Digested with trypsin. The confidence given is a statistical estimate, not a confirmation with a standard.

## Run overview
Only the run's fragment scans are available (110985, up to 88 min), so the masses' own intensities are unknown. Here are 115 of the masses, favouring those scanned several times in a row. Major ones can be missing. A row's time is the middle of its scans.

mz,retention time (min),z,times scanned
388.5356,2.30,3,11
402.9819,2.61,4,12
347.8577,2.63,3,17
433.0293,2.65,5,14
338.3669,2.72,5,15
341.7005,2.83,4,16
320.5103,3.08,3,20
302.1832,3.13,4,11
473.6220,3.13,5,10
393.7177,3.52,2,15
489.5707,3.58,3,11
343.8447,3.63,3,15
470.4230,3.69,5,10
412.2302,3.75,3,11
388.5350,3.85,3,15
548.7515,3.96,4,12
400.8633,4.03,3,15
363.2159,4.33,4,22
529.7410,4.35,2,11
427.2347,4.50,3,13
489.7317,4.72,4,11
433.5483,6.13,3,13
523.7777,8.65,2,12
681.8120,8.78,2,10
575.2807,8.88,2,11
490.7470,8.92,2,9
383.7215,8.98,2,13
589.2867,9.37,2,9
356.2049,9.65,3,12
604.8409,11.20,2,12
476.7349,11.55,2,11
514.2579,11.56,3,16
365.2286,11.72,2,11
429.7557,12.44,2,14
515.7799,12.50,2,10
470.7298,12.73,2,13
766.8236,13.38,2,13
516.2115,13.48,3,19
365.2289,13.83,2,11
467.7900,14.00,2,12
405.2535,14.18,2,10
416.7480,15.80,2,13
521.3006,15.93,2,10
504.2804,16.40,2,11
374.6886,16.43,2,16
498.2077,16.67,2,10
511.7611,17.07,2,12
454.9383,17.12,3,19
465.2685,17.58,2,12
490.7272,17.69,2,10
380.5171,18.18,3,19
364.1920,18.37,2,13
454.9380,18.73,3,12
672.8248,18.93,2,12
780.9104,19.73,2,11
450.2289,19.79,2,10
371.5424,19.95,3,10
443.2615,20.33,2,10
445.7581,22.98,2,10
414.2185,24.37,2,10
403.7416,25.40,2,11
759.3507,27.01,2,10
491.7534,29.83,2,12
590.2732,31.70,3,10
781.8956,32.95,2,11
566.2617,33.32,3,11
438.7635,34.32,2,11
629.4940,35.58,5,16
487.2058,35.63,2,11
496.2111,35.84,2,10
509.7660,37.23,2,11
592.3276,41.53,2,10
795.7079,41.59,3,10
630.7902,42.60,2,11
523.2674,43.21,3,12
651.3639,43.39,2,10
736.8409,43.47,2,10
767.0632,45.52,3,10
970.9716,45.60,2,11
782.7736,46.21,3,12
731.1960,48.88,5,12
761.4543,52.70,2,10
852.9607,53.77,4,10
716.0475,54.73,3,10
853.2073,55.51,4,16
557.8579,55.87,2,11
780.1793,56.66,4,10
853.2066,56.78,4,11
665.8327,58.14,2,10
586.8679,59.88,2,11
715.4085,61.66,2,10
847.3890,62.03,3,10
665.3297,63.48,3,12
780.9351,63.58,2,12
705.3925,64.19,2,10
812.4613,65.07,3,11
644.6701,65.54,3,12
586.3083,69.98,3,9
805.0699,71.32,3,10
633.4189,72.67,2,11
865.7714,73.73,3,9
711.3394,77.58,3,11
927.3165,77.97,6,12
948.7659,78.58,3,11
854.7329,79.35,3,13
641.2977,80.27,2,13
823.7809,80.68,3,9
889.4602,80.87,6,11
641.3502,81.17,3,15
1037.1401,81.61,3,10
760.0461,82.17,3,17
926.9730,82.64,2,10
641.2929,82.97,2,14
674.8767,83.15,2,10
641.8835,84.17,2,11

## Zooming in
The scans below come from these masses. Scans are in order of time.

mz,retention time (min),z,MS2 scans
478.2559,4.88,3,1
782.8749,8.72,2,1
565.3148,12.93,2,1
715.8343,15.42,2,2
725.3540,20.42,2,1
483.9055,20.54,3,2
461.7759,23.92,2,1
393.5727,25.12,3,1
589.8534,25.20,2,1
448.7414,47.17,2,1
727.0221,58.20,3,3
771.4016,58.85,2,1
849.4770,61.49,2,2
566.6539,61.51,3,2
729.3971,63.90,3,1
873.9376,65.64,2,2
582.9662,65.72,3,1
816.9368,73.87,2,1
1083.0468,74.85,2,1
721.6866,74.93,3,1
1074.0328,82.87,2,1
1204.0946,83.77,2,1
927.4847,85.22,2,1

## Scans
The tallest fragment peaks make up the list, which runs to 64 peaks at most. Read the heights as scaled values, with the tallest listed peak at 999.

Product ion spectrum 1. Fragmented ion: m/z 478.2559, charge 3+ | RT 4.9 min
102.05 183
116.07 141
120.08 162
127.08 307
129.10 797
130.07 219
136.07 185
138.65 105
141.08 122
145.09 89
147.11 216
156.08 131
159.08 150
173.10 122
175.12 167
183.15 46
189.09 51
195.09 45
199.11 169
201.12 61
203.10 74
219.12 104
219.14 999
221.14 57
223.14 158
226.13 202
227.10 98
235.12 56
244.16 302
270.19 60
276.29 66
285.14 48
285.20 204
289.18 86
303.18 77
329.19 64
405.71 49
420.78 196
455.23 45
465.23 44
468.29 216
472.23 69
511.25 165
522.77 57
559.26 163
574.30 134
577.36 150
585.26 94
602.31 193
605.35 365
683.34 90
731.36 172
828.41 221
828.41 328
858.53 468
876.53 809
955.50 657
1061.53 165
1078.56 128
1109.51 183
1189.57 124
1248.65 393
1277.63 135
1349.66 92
Proposed peptide: RIPTHPETEQPK
How sure: very strong
Identified fragments: imm(E) (102.05); b_3-H2O++ (175.12); b_4-NH3++ (226.13); b_2+ (270.19); b_5++ (303.18); y_7-H2O++ (405.71); b_4+ (468.29); b_9-NH3++ (522.77); a_5+ (577.36); y_5+ (602.31); b_5+ (605.35); y_6+ (731.36); y_7+ (828.41); b_9+ (1061.53); b_10+ (1189.57)

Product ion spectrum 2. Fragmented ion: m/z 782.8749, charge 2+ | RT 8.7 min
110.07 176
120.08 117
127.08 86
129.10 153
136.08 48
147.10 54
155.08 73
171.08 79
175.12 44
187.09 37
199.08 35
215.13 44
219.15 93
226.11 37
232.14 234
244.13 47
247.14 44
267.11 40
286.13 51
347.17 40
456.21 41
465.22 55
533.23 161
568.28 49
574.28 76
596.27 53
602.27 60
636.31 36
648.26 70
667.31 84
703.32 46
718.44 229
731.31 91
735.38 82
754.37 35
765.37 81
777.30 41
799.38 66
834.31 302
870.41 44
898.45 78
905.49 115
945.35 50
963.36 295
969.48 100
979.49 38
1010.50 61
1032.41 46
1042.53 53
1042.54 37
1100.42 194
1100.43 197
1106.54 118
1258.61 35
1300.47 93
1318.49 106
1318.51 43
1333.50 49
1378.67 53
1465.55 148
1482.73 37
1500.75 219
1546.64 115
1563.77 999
Proposed peptide: LESEHAVYM(ox)VASGR
How sure: very strong
Identified fragments: imm(H) (110.07); imm(Y) (136.08); y_1+ (175.12); y_2+ (232.14); b_8++ (465.22); b_5+ (596.27); y_6+ (636.31); b_6+ (667.31); y_7-CH4SO+ (735.38); y_7+ (799.38); y_8+ (898.45); y_9-CH4SO+ (905.49); y_9+ (969.48); y_10-CH4SO+ (1042.54); y_10+ (1106.54); y_12-CH4SO+ (1258.61)

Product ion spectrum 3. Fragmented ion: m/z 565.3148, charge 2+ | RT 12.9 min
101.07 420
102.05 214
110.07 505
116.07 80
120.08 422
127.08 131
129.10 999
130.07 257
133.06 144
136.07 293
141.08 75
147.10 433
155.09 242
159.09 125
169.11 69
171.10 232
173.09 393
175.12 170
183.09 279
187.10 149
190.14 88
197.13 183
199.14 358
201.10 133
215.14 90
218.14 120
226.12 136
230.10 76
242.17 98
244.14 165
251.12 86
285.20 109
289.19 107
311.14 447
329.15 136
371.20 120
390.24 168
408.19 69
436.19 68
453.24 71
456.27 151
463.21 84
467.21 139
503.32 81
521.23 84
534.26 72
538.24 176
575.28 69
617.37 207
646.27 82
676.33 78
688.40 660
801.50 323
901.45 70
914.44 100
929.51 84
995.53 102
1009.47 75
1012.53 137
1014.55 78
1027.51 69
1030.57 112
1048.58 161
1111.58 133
Proposed peptide: EAQIANITAAK
How sure: very strong
Identified fragments: imm(Q) (101.07); a_1+ (102.05); a_2+ (173.09); y_3+ (289.19); b_3-H2O+ (311.14); b_3+ (329.15); y_4+ (390.24); y_9-H2O++ (456.27); y_5+ (503.32); y_6+ (617.37); y_7+ (688.40); y_8+ (801.50)

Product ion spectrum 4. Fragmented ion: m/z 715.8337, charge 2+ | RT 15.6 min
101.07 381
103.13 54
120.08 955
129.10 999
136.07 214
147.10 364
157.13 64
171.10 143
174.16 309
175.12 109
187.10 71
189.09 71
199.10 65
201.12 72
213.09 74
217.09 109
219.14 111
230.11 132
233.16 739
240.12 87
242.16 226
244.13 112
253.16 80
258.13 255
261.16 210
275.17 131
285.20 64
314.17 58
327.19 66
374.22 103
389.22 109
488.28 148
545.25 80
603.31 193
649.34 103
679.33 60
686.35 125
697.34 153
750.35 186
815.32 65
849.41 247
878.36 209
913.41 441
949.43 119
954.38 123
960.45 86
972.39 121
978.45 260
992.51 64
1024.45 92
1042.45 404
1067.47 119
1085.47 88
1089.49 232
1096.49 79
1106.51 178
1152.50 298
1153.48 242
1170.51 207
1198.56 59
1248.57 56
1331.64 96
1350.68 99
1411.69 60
Proposed peptide: FLQEYM(ox)DNVQK
How sure: very strong
Identified fragments: imm(Q) (101.07); imm(F) (120.08); imm(Y) (136.07); a_2+ (233.16); b_2+ (261.16); y_2+ (275.17); b_3+ (389.22); y_4+ (488.28); y_5+ (603.31); y_6-CH4SO+ (686.35); y_6+ (750.35); y_7-CH4SO+ (849.41); y_7+ (913.41); y_8-CH4SO+ (978.45); y_8-H2O+ (1024.45); y_8+ (1042.45); y_9-CH4SO+ (1106.51); y_9-H2O+ (1152.50); y_9-NH3+ (1153.48); y_9+ (1170.51)

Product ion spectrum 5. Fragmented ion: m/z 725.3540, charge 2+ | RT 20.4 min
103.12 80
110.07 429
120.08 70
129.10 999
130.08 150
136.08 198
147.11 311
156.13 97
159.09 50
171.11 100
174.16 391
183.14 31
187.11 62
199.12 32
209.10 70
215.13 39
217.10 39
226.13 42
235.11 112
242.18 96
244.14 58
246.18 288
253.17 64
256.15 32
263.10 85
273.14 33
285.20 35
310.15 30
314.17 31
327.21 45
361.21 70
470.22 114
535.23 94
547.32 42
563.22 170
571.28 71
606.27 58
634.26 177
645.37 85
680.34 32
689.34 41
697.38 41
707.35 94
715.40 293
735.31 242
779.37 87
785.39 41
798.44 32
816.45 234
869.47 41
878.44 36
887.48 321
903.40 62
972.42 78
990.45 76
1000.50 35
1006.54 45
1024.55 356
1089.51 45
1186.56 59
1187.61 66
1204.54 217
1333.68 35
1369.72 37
Proposed peptide: DFYHATPASVDVK
How sure: very strong
Identified fragments: imm(H) (110.07); imm(F) (120.08); y_1-H2O+ (129.10); imm(Y) (136.08); y_1+ (147.11); SV internal (187.11); HA internal (209.10); a_2+ (235.11); y_2+ (246.18); b_2+ (263.10); HAT internal (310.15); VDV internal (314.17); y_3+ (361.21); PASVD internal (470.22); y_5+ (547.32); b_4+ (563.22); a_5+ (606.27); b_5+ (634.26); y_7-H2O+ (697.38); y_7+ (715.40); b_6+ (735.31); y_8-H2O+ (798.44); y_8+ (816.45); y_9-H2O+ (869.47); y_9+ (887.48); b_8+ (903.40); b_9-H2O+ (972.42); b_9+ (990.45); y_10-H2O+ (1006.54); y_10+ (1024.55); b_10+ (1089.51); y_11+ (1187.61); b_11+ (1204.54)

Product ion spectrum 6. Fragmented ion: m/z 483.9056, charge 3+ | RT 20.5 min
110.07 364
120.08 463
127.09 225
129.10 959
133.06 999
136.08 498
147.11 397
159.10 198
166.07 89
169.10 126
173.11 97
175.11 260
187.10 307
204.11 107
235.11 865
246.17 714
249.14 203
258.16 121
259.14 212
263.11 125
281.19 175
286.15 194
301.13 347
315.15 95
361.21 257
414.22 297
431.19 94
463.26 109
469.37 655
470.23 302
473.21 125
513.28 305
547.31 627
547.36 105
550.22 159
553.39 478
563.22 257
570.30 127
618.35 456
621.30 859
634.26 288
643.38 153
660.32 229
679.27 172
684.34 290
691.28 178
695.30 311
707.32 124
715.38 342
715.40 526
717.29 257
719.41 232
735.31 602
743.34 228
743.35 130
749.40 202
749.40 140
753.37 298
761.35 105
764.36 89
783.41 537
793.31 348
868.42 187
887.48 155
Same neutral mass as scan 5, in a different charge state and at about the same time. Shared peaks include that scan's b_4+, b_5+, b_6+, y_1+, y_3+, y_5+, y_7+ and y_9+.
Proposed peptide: DFYHATPASVDVK
How sure: very strong
Identified fragments: imm(H) (110.07); imm(F) (120.08); y_1-H2O+ (129.10); imm(Y) (136.08); y_1+ (147.11); a_2+ (235.11); y_3+ (361.21); PASVD internal (470.23); YHAT internal (473.21); y_5+ (547.31); b_4+ (563.22); y_6+ (618.35); b_5+ (634.26); a_6+ (707.32); y_7+ (715.40); b_6+ (735.31); y_9+ (887.48)

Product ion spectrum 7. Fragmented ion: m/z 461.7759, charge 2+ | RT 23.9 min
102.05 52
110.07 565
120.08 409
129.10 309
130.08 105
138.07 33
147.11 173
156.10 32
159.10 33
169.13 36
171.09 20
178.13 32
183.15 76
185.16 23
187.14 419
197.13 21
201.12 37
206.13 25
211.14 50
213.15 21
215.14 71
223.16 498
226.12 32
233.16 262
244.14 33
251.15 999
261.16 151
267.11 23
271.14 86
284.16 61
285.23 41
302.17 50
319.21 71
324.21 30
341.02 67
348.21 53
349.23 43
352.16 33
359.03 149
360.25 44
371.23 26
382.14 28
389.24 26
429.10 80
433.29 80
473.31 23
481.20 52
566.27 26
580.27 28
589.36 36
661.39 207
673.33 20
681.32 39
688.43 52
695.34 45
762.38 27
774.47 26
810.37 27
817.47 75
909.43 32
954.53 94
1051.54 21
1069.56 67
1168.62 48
Proposed peptide: FITSIVNK as its M+1 isotope
How sure: moderate
Identified fragments: imm(F) (120.08); y_1-H2O+ (129.10); y_1+ (147.11); a_2+ (233.16); b_2+ (261.16); y_4+ (473.31); b_6+ (661.39); y_7+ (774.47)

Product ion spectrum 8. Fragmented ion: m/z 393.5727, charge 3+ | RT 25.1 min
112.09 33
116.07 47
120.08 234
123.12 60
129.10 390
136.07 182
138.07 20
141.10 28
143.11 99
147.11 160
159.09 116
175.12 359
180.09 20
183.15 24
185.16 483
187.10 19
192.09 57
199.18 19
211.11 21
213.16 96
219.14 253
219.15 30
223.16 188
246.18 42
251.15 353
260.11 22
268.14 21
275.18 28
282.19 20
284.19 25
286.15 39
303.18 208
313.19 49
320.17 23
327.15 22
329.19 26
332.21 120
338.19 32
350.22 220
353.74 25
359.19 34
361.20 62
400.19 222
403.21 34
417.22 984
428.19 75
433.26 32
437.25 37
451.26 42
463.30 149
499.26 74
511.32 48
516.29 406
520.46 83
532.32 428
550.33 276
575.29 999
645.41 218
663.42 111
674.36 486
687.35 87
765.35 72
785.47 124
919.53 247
Proposed peptide: HIVISLVNGAR
How sure: very strong
Identified fragments: imm(R-NH3) (112.09); y_1+ (175.12); IV-CO internal (185.16); IV internal (213.16); a_2+ (223.16); b_2+ (251.15); y_3-NH3+ (286.15); y_3+ (303.18); b_3+ (350.22); y_4-NH3+ (400.19); y_4+ (417.22); b_4+ (463.30); y_5-NH3+ (499.26); y_5+ (516.29); b_5-H2O+ (532.32); b_5+ (550.33); b_6-H2O+ (645.41); b_6+ (663.42)

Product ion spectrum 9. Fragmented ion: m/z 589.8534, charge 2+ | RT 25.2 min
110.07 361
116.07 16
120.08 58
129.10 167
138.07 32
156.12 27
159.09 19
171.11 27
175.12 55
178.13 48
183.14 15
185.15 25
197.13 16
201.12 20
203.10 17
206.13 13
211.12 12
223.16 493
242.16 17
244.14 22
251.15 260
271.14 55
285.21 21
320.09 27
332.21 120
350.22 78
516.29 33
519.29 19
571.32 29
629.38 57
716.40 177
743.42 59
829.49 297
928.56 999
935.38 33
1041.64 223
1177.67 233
The same neutral mass as scan 8, in a different charge state and at about the same time. The peaks in common include that scan's b_2+, b_3+ and y_5+.
Proposed peptide: HIVISLVNGAR
How sure: very strong
Identified fragments: imm(H) (110.07); IS internal (201.12); a_2+ (223.16); b_2+ (251.15); b_3+ (350.22); y_5+ (516.29); y_6+ (629.38); y_7+ (716.40); y_8+ (829.49); y_9+ (928.56); y_10+ (1041.64)

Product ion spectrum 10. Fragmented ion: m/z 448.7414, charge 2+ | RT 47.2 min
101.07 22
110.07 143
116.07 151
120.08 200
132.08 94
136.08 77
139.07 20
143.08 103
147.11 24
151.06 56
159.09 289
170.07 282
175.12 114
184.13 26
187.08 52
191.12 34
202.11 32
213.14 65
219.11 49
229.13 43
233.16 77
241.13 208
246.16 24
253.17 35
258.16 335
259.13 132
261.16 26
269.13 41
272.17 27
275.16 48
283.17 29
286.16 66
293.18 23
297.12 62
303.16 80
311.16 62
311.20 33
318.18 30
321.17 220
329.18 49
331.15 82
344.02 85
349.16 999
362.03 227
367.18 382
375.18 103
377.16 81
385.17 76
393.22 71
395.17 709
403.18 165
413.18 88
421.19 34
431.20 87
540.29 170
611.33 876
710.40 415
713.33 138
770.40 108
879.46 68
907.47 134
Proposed peptide: WVAFFAR
How sure: very strong
Identified fragments: imm(F) (120.08); imm(W) (159.09); y_1+ (175.12); y_2-NH3+ (229.13); y_2+ (246.16); a_2+ (258.16); b_2+ (286.16); y_3+ (393.22); y_4+ (540.29); y_5+ (611.33); y_6+ (710.40)

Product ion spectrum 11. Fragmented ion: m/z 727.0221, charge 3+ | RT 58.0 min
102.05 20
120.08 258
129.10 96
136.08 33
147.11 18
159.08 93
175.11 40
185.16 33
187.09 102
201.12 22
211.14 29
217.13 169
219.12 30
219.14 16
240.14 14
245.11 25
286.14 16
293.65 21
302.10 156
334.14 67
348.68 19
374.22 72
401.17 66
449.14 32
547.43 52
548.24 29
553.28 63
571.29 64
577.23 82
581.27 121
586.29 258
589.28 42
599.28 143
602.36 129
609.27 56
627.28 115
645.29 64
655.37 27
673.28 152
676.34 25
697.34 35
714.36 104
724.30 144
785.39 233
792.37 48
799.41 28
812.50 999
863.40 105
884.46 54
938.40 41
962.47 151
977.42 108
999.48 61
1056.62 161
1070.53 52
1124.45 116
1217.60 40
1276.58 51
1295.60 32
Proposed peptide: M(ox)LIGM(ox)VDAVFADVAQPDQAR
How sure: very strong
Identified fragments: imm(F) (120.08); VDA internal (286.14); y_5++ (293.65); FAD internal (334.14); y_6-H2O++ (348.68); b_3+ (374.22); y_5+ (586.29); y_6-NH3+ (697.34); y_6+ (714.36); y_7+ (785.39); b_7+ (792.37); b_8-CH4SO+ (799.41); b_8+ (863.40); y_8+ (884.46); b_9+ (962.47); y_9+ (999.48); y_10+ (1070.53); y_11+ (1217.60); b_12+ (1295.60)

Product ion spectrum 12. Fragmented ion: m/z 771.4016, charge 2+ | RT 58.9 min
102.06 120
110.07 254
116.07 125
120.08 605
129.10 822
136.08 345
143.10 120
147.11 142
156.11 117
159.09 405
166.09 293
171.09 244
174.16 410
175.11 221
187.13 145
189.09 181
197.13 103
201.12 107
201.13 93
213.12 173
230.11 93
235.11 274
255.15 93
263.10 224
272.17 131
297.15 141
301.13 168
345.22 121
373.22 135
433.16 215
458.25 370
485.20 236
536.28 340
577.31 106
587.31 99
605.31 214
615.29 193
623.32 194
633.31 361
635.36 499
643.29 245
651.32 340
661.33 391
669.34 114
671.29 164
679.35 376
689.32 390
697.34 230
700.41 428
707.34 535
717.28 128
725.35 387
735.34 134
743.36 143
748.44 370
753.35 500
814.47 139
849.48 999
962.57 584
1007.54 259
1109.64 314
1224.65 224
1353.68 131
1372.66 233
Proposed peptide: STEDFLTLVYTPR
How sure: strong
Identified fragments: imm(E) (102.06); imm(F) (120.08); imm(Y) (136.08); b_2+ (189.09); y_2-NH3+ (255.15); y_2+ (272.17); y_3+ (373.22); b_4+ (433.16); y_4+ (536.28); y_5+ (635.36); y_6+ (748.44); y_7+ (849.48); y_8+ (962.57); y_9+ (1109.64); y_10+ (1224.65); y_11+ (1353.68)

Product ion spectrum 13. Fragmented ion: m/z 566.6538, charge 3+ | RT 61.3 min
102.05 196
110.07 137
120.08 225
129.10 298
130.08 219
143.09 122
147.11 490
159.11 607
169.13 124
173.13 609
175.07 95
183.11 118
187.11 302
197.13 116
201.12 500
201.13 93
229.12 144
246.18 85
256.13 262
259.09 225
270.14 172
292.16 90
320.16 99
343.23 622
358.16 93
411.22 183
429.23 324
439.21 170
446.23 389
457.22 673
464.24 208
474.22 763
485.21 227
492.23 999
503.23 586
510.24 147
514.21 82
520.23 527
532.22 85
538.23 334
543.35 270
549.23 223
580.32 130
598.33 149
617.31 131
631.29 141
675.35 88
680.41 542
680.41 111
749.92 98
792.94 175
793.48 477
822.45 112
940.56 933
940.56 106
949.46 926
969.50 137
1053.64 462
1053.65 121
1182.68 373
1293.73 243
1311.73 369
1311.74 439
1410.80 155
Proposed peptide: ISSVEEIFLHSLPVK
How sure: very strong
Identified fragments: imm(E) (102.05); imm(H) (110.07); imm(F) (120.08); y_1-NH3+ (130.08); a_2+ (173.13); b_2-H2O+ (183.11); b_2+ (201.12); y_2+ (246.18); b_3-H2O+ (270.14); y_3+ (343.23); y_5+ (543.35); y_6+ (680.41); y_14++ (792.94); y_8+ (940.56); y_9+ (1053.64); y_10+ (1182.68); y_11-H2O+ (1293.73); y_11+ (1311.73); y_12+ (1410.80)

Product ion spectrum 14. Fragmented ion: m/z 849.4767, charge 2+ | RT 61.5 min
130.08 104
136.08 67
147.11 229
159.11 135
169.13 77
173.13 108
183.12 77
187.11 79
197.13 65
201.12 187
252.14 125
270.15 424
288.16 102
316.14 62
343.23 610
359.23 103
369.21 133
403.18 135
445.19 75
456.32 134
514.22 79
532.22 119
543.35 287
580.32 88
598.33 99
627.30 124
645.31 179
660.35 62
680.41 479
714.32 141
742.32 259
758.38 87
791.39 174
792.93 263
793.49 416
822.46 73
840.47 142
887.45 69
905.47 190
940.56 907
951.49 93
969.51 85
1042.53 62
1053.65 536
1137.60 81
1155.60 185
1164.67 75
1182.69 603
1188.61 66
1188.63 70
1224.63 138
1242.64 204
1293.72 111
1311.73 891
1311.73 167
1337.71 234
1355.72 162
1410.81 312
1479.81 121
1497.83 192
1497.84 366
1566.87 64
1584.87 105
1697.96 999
Same neutral mass as scan 13, at another charge and at about the same time. Shared peaks include scan 13's y_5+, y_6+, y_8+, y_9+, y_10+, y_11+, y_12+ and y_14++.
Proposed peptide: ISSVEEIFLHSLPVK
How sure: very strong
Identified fragments: y_1-NH3+ (130.08); y_1+ (147.11); a_2+ (173.13); PV internal (197.13); b_2+ (201.12); b_3-H2O+ (270.15); b_3+ (288.16); y_3+ (343.23); b_4-H2O+ (369.21); SSVE internal (403.18); SVEE internal (445.19); y_4+ (456.32); y_5+ (543.35); b_6-H2O+ (627.30); b_6+ (645.31); y_6+ (680.41); y_14++ (792.93); y_7+ (793.49); parent-H2O++ (840.47); b_8-H2O+ (887.45); b_8+ (905.47); y_8+ (940.56); y_9+ (1053.65); b_10-H2O+ (1137.60); b_10+ (1155.60); y_10-H2O+ (1164.67); y_10+ (1182.69); b_11-H2O+ (1224.63); b_11+ (1242.64); y_11-H2O+ (1293.72); y_11+ (1311.73); b_12-H2O+ (1337.71); b_12+ (1355.72); y_12+ (1410.81); y_13-H2O+ (1479.81); y_13+ (1497.83); y_14-H2O+ (1566.87); y_14+ (1584.87); parent+ (1697.96)

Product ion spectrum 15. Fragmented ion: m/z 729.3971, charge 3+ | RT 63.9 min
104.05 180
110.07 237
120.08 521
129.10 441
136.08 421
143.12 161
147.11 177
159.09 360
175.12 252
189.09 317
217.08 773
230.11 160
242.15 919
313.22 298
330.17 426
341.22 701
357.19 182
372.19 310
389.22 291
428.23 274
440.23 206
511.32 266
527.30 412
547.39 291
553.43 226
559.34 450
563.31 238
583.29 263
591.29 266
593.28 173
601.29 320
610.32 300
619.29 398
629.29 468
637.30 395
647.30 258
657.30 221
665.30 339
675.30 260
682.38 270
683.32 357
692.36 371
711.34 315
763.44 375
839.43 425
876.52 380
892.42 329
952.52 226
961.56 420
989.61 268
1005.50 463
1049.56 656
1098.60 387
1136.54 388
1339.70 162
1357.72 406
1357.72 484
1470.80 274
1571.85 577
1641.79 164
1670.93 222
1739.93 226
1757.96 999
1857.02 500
Proposed peptide: SEIVSVTIGTTHFINAVIER
How sure: very strong
Identified fragments: imm(H) (110.07); imm(F) (120.08); y_1+ (175.12); a_2+ (189.09); b_2+ (217.08); b_3+ (330.17); y_8+ (961.56); y_9+ (1098.60); y_12-H2O+ (1339.70); y_12+ (1357.72); y_13+ (1470.80); y_14+ (1571.85); y_15+ (1670.93); y_16-H2O+ (1739.93); y_16+ (1757.96); y_17+ (1857.02)

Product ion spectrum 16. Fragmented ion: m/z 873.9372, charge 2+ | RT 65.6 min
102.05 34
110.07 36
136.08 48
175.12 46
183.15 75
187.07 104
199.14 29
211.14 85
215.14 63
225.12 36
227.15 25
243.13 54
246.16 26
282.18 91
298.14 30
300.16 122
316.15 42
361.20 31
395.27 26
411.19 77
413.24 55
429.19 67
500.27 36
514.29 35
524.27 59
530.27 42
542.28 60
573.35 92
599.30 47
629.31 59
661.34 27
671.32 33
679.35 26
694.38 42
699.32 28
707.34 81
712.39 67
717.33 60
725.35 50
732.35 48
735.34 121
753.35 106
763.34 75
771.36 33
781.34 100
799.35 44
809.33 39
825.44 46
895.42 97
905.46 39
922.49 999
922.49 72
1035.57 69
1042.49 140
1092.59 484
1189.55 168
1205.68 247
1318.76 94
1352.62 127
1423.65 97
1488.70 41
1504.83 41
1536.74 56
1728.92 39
Proposed peptide: IPLAYFFYTTPEER
How sure: very strong
Identified fragments: imm(E) (102.05); imm(Y) (136.08); y_1+ (175.12); a_2+ (183.15); b_2+ (211.14); y_6+ (732.35); y_7+ (895.42); y_8+ (1042.49); y_9+ (1189.55); y_10+ (1352.62); y_11+ (1423.65); y_12+ (1536.74)

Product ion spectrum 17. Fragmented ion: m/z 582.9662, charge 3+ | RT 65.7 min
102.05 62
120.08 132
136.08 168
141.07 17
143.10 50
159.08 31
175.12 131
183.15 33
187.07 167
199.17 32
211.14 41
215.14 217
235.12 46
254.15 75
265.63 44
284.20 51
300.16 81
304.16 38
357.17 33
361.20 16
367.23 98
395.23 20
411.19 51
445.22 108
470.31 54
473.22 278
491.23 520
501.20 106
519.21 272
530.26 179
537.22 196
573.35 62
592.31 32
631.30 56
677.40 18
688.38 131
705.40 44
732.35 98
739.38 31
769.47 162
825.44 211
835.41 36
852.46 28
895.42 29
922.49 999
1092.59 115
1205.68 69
Same neutral mass as scan 16, at another charge and at about the same time. Shared peaks include that scan's b_2+, y_1+, y_6+ and y_7+.
Proposed peptide: IPLAYFFYTTPEER
How sure: strong
Identified fragments: imm(E) (102.05); imm(F) (120.08); imm(Y) (136.08); y_1+ (175.12); a_2+ (183.15); b_2+ (211.14); y_4++ (265.63); y_2+ (304.16); y_4+ (530.26); y_5+ (631.30); a_6+ (677.40); b_6+ (705.40); y_6+ (732.35); b_7+ (852.46); y_7+ (895.42)
Likely also present: ELGELLGIPHDLVWR, charge 3, m/z 582.99; its peaks: b_3+ (300.16); y_2+ (361.20); y_4+ (573.35); y_5+ (688.38); y_6+ (825.44); y_7+ (922.49); y_9+ (1092.59); y_10+ (1205.68)

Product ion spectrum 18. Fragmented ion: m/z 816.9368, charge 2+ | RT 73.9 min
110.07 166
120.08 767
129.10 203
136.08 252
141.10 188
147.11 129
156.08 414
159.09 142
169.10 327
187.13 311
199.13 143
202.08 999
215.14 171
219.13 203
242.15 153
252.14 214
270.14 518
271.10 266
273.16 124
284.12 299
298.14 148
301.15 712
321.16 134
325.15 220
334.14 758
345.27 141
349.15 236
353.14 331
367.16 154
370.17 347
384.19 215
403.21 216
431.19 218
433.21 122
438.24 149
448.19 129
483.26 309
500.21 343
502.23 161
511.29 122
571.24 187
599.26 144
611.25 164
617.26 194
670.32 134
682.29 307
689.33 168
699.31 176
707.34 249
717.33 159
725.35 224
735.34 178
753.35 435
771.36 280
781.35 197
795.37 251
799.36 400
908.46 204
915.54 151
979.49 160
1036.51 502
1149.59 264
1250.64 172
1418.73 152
Proposed peptide: ITPATLGALIAYYEH
How sure: very strong
Identified fragments: imm(H) (110.07); imm(Y) (136.08); b_2+ (215.14); y_3+ (448.19); y_4+ (611.25); y_5+ (682.29); y_6+ (795.37); y_7+ (908.46); y_8+ (979.49); y_9+ (1036.51); y_10+ (1149.59); y_11+ (1250.64); y_13+ (1418.73)

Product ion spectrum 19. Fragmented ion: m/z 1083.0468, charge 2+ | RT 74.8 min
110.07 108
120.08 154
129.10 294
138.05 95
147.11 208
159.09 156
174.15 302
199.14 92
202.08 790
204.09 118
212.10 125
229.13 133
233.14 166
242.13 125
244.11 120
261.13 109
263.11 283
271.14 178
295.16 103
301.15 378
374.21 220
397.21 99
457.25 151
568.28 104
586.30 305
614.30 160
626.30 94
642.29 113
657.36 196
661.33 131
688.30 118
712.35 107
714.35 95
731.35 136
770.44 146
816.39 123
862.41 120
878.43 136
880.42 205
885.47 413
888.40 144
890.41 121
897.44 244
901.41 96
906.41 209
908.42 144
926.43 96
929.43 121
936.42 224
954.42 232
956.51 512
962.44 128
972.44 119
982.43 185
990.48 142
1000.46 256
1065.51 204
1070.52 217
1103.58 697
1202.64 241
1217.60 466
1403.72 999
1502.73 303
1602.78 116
Proposed peptide: M(ox)LIGMVDAVFADVAQPDQAR as its M+2 isotope
How sure: very weak
Next best: MLIGM(ox)VDAVFADVAQPDQAR as its M+2 isotope, very weak
Identified fragments under the best match: imm(F) (120.08); y_2-NH3+ (229.13); b_2+ (261.13); b_3+ (374.21); y_5-H2O+ (568.28); y_5+ (586.30); b_6+ (661.33); y_6+ (714.35); y_10+ (1070.52); y_11+ (1217.60); y_14+ (1502.73)

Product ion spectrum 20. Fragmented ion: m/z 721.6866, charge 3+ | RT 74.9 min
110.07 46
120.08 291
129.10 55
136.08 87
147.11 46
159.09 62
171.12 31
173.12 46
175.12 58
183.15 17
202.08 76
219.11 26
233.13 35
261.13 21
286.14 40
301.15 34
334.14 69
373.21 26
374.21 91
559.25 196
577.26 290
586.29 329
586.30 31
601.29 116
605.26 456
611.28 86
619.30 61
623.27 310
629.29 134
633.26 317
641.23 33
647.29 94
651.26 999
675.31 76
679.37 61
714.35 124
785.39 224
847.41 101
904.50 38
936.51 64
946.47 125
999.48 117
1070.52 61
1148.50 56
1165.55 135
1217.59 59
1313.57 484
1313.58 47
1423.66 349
Compared with scan 11, the neutral mass is about 16.01 Da lighter. Shared peaks include scan 11's b_3+, y_5+, y_6+, y_7+, y_9+, y_10+ and y_11+. Moved by the same mass: scan 11's b_8+ to 847.41, b_9+ to 946.47.
Proposed peptide: M(ox)LIGMVDAVFADVAQPDQAR
How sure: moderate
Next best: MLIGM(ox)VDAVFADVAQPDQAR, very weak
Identified fragments under the best match: imm(F) (120.08); y_1+ (175.12); a_2+ (233.13); b_2+ (261.13); FAD internal (334.14); b_3+ (374.21); y_5+ (586.29); y_6+ (714.35); y_7+ (785.39); b_8+ (847.41); b_9+ (946.47); y_9+ (999.48); y_10+ (1070.52); y_11+ (1217.59)

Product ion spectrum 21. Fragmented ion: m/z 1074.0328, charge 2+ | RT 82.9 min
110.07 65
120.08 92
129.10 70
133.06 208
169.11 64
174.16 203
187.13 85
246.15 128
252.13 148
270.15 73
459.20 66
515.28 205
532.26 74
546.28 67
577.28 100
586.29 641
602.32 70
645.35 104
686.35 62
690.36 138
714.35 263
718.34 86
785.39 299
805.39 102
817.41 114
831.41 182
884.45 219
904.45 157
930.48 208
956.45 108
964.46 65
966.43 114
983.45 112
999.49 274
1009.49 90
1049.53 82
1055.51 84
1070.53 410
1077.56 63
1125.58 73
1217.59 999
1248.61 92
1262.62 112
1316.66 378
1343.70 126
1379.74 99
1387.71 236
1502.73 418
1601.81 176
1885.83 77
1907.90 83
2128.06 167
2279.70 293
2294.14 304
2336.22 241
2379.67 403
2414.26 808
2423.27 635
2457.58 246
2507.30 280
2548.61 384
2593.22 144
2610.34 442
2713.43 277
Against scan 11, the neutral mass is about 31.99 Da lighter. Recurring here: that scan's y_5+, y_6+, y_7+, y_8+, y_9+, y_10+ and y_11+. Shifted by that mass: that scan's b_8+ to 831.41, b_9+ to 930.48.
Proposed peptide: MLIGMVDAVFADVAQPDQAR
How sure: very strong
Identified fragments: imm(F) (120.08); b_5+ (546.28); y_5+ (586.29); b_6+ (645.35); y_6+ (714.35); y_7+ (785.39); b_8+ (831.41); y_8+ (884.45); b_9+ (930.48); y_9+ (999.49); y_10+ (1070.53); b_10+ (1077.56); y_11+ (1217.59); y_12+ (1316.66); y_13+ (1387.71); y_14+ (1502.73); y_15+ (1601.81)

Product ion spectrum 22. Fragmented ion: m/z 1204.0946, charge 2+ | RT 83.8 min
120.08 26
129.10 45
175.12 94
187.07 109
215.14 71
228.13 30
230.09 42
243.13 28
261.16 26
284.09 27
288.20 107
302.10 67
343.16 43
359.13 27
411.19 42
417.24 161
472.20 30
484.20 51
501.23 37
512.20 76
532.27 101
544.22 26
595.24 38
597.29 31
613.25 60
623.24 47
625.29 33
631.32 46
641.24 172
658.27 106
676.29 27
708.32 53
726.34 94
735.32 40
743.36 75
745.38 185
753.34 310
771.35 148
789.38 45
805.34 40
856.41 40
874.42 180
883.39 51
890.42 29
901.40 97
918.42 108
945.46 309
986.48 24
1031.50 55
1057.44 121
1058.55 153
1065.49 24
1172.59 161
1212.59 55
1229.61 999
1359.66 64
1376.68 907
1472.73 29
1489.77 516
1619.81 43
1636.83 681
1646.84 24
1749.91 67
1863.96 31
Proposed peptide: EIGEDNIFLFGNLAENVDELR
How sure: very strong
Identified fragments: imm(F) (120.08); y_1+ (175.12); a_2+ (215.14); b_2+ (243.13); IF internal (261.16); GED-H2O internal (284.09); y_2+ (288.20); GED internal (302.10); DNI internal (343.16); b_4-H2O+ (411.19); EDNI internal (472.20); y_4+ (532.27); b_6-NH3+ (641.24); b_6+ (658.27); a_7+ (743.36); y_6+ (745.38); b_7-H2O+ (753.34); b_7+ (771.35); y_7-H2O+ (856.41); y_7+ (874.42); a_8+ (890.42); b_8-NH3+ (901.40); b_8+ (918.42); y_8+ (945.46); b_9+ (1031.50); y_9+ (1058.55); y_10+ (1172.59); y_11-NH3+ (1212.59); y_11+ (1229.61); y_12-NH3+ (1359.66); y_12+ (1376.68); y_13-NH3+ (1472.73); y_13+ (1489.77); y_14-NH3+ (1619.81); y_14+ (1636.83); y_15+ (1749.91); y_16+ (1863.96)

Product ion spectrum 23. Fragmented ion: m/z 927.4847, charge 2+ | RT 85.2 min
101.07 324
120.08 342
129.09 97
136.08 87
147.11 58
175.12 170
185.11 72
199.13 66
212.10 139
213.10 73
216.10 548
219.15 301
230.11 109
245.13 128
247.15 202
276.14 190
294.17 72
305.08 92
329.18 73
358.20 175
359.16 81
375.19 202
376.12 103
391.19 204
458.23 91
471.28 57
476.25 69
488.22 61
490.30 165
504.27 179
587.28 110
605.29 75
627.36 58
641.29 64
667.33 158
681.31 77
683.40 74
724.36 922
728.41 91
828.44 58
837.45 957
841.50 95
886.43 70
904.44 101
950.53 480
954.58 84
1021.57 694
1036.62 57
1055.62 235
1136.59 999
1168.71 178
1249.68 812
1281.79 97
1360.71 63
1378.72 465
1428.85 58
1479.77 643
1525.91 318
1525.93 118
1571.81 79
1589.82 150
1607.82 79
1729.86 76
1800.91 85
Proposed peptide: VFQTELDAILGYISER
How sure: very strong
Identified fragments: imm(Q) (101.07); imm(F) (120.08); imm(Y) (136.08); y_1+ (175.12); QT-H2O internal (212.10); a_2+ (219.15); QT internal (230.11); b_2+ (247.15); FQ internal (276.14); y_3+ (391.19); b_4+ (476.25); y_4+ (504.27); b_5-H2O+ (587.28); b_5+ (605.29); y_6+ (724.36); y_7+ (837.45); b_8-H2O+ (886.43); b_8+ (904.44); y_8+ (950.53); y_9+ (1021.57); y_10+ (1136.59); y_11+ (1249.68); y_12-H2O+ (1360.71); y_12+ (1378.72); y_13+ (1479.77); y_14-H2O+ (1589.82); y_14+ (1607.82)
Likely also present: TNIPFLLTLLTHPVFK, charge 2, m/z 927.55; its peaks: b_2+ (216.10); b_3+ (329.18); y_4+ (490.30); y_5+ (627.36); y_6+ (728.41); y_8+ (954.58); y_9+ (1055.62); y_10+ (1168.71); y_11+ (1281.79); y_13+ (1525.91)

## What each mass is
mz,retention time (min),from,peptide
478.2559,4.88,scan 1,RIPTHPETEQPK
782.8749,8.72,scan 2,LESEHAVYM(ox)VASGR
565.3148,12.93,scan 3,EAQIANITAAK
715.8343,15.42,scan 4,FLQEYM(ox)DNVQK
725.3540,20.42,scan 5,DFYHATPASVDVK
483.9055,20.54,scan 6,DFYHATPASVDVK
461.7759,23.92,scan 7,FITSIVNK as its M+1 isotope (uncertain)
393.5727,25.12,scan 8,HIVISLVNGAR
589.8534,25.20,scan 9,HIVISLVNGAR
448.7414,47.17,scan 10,WVAFFAR
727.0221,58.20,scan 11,M(ox)LIGM(ox)VDAVFADVAQPDQAR
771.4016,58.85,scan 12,STEDFLTLVYTPR
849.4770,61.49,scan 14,ISSVEEIFLHSLPVK
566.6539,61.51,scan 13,ISSVEEIFLHSLPVK
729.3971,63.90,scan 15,SEIVSVTIGTTHFINAVIER
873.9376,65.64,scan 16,IPLAYFFYTTPEER
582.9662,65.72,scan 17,IPLAYFFYTTPEER
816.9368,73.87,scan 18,ITPATLGALIAYYEH
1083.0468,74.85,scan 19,M(ox)LIGMVDAVFADVAQPDQAR as its M+2 isotope (only a guess)
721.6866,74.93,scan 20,M(ox)LIGMVDAVFADVAQPDQAR (site uncertain)
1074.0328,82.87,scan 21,MLIGMVDAVFADVAQPDQAR
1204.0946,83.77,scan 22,EIGEDNIFLFGNLAENVDELR
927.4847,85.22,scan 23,VFQTELDAILGYISER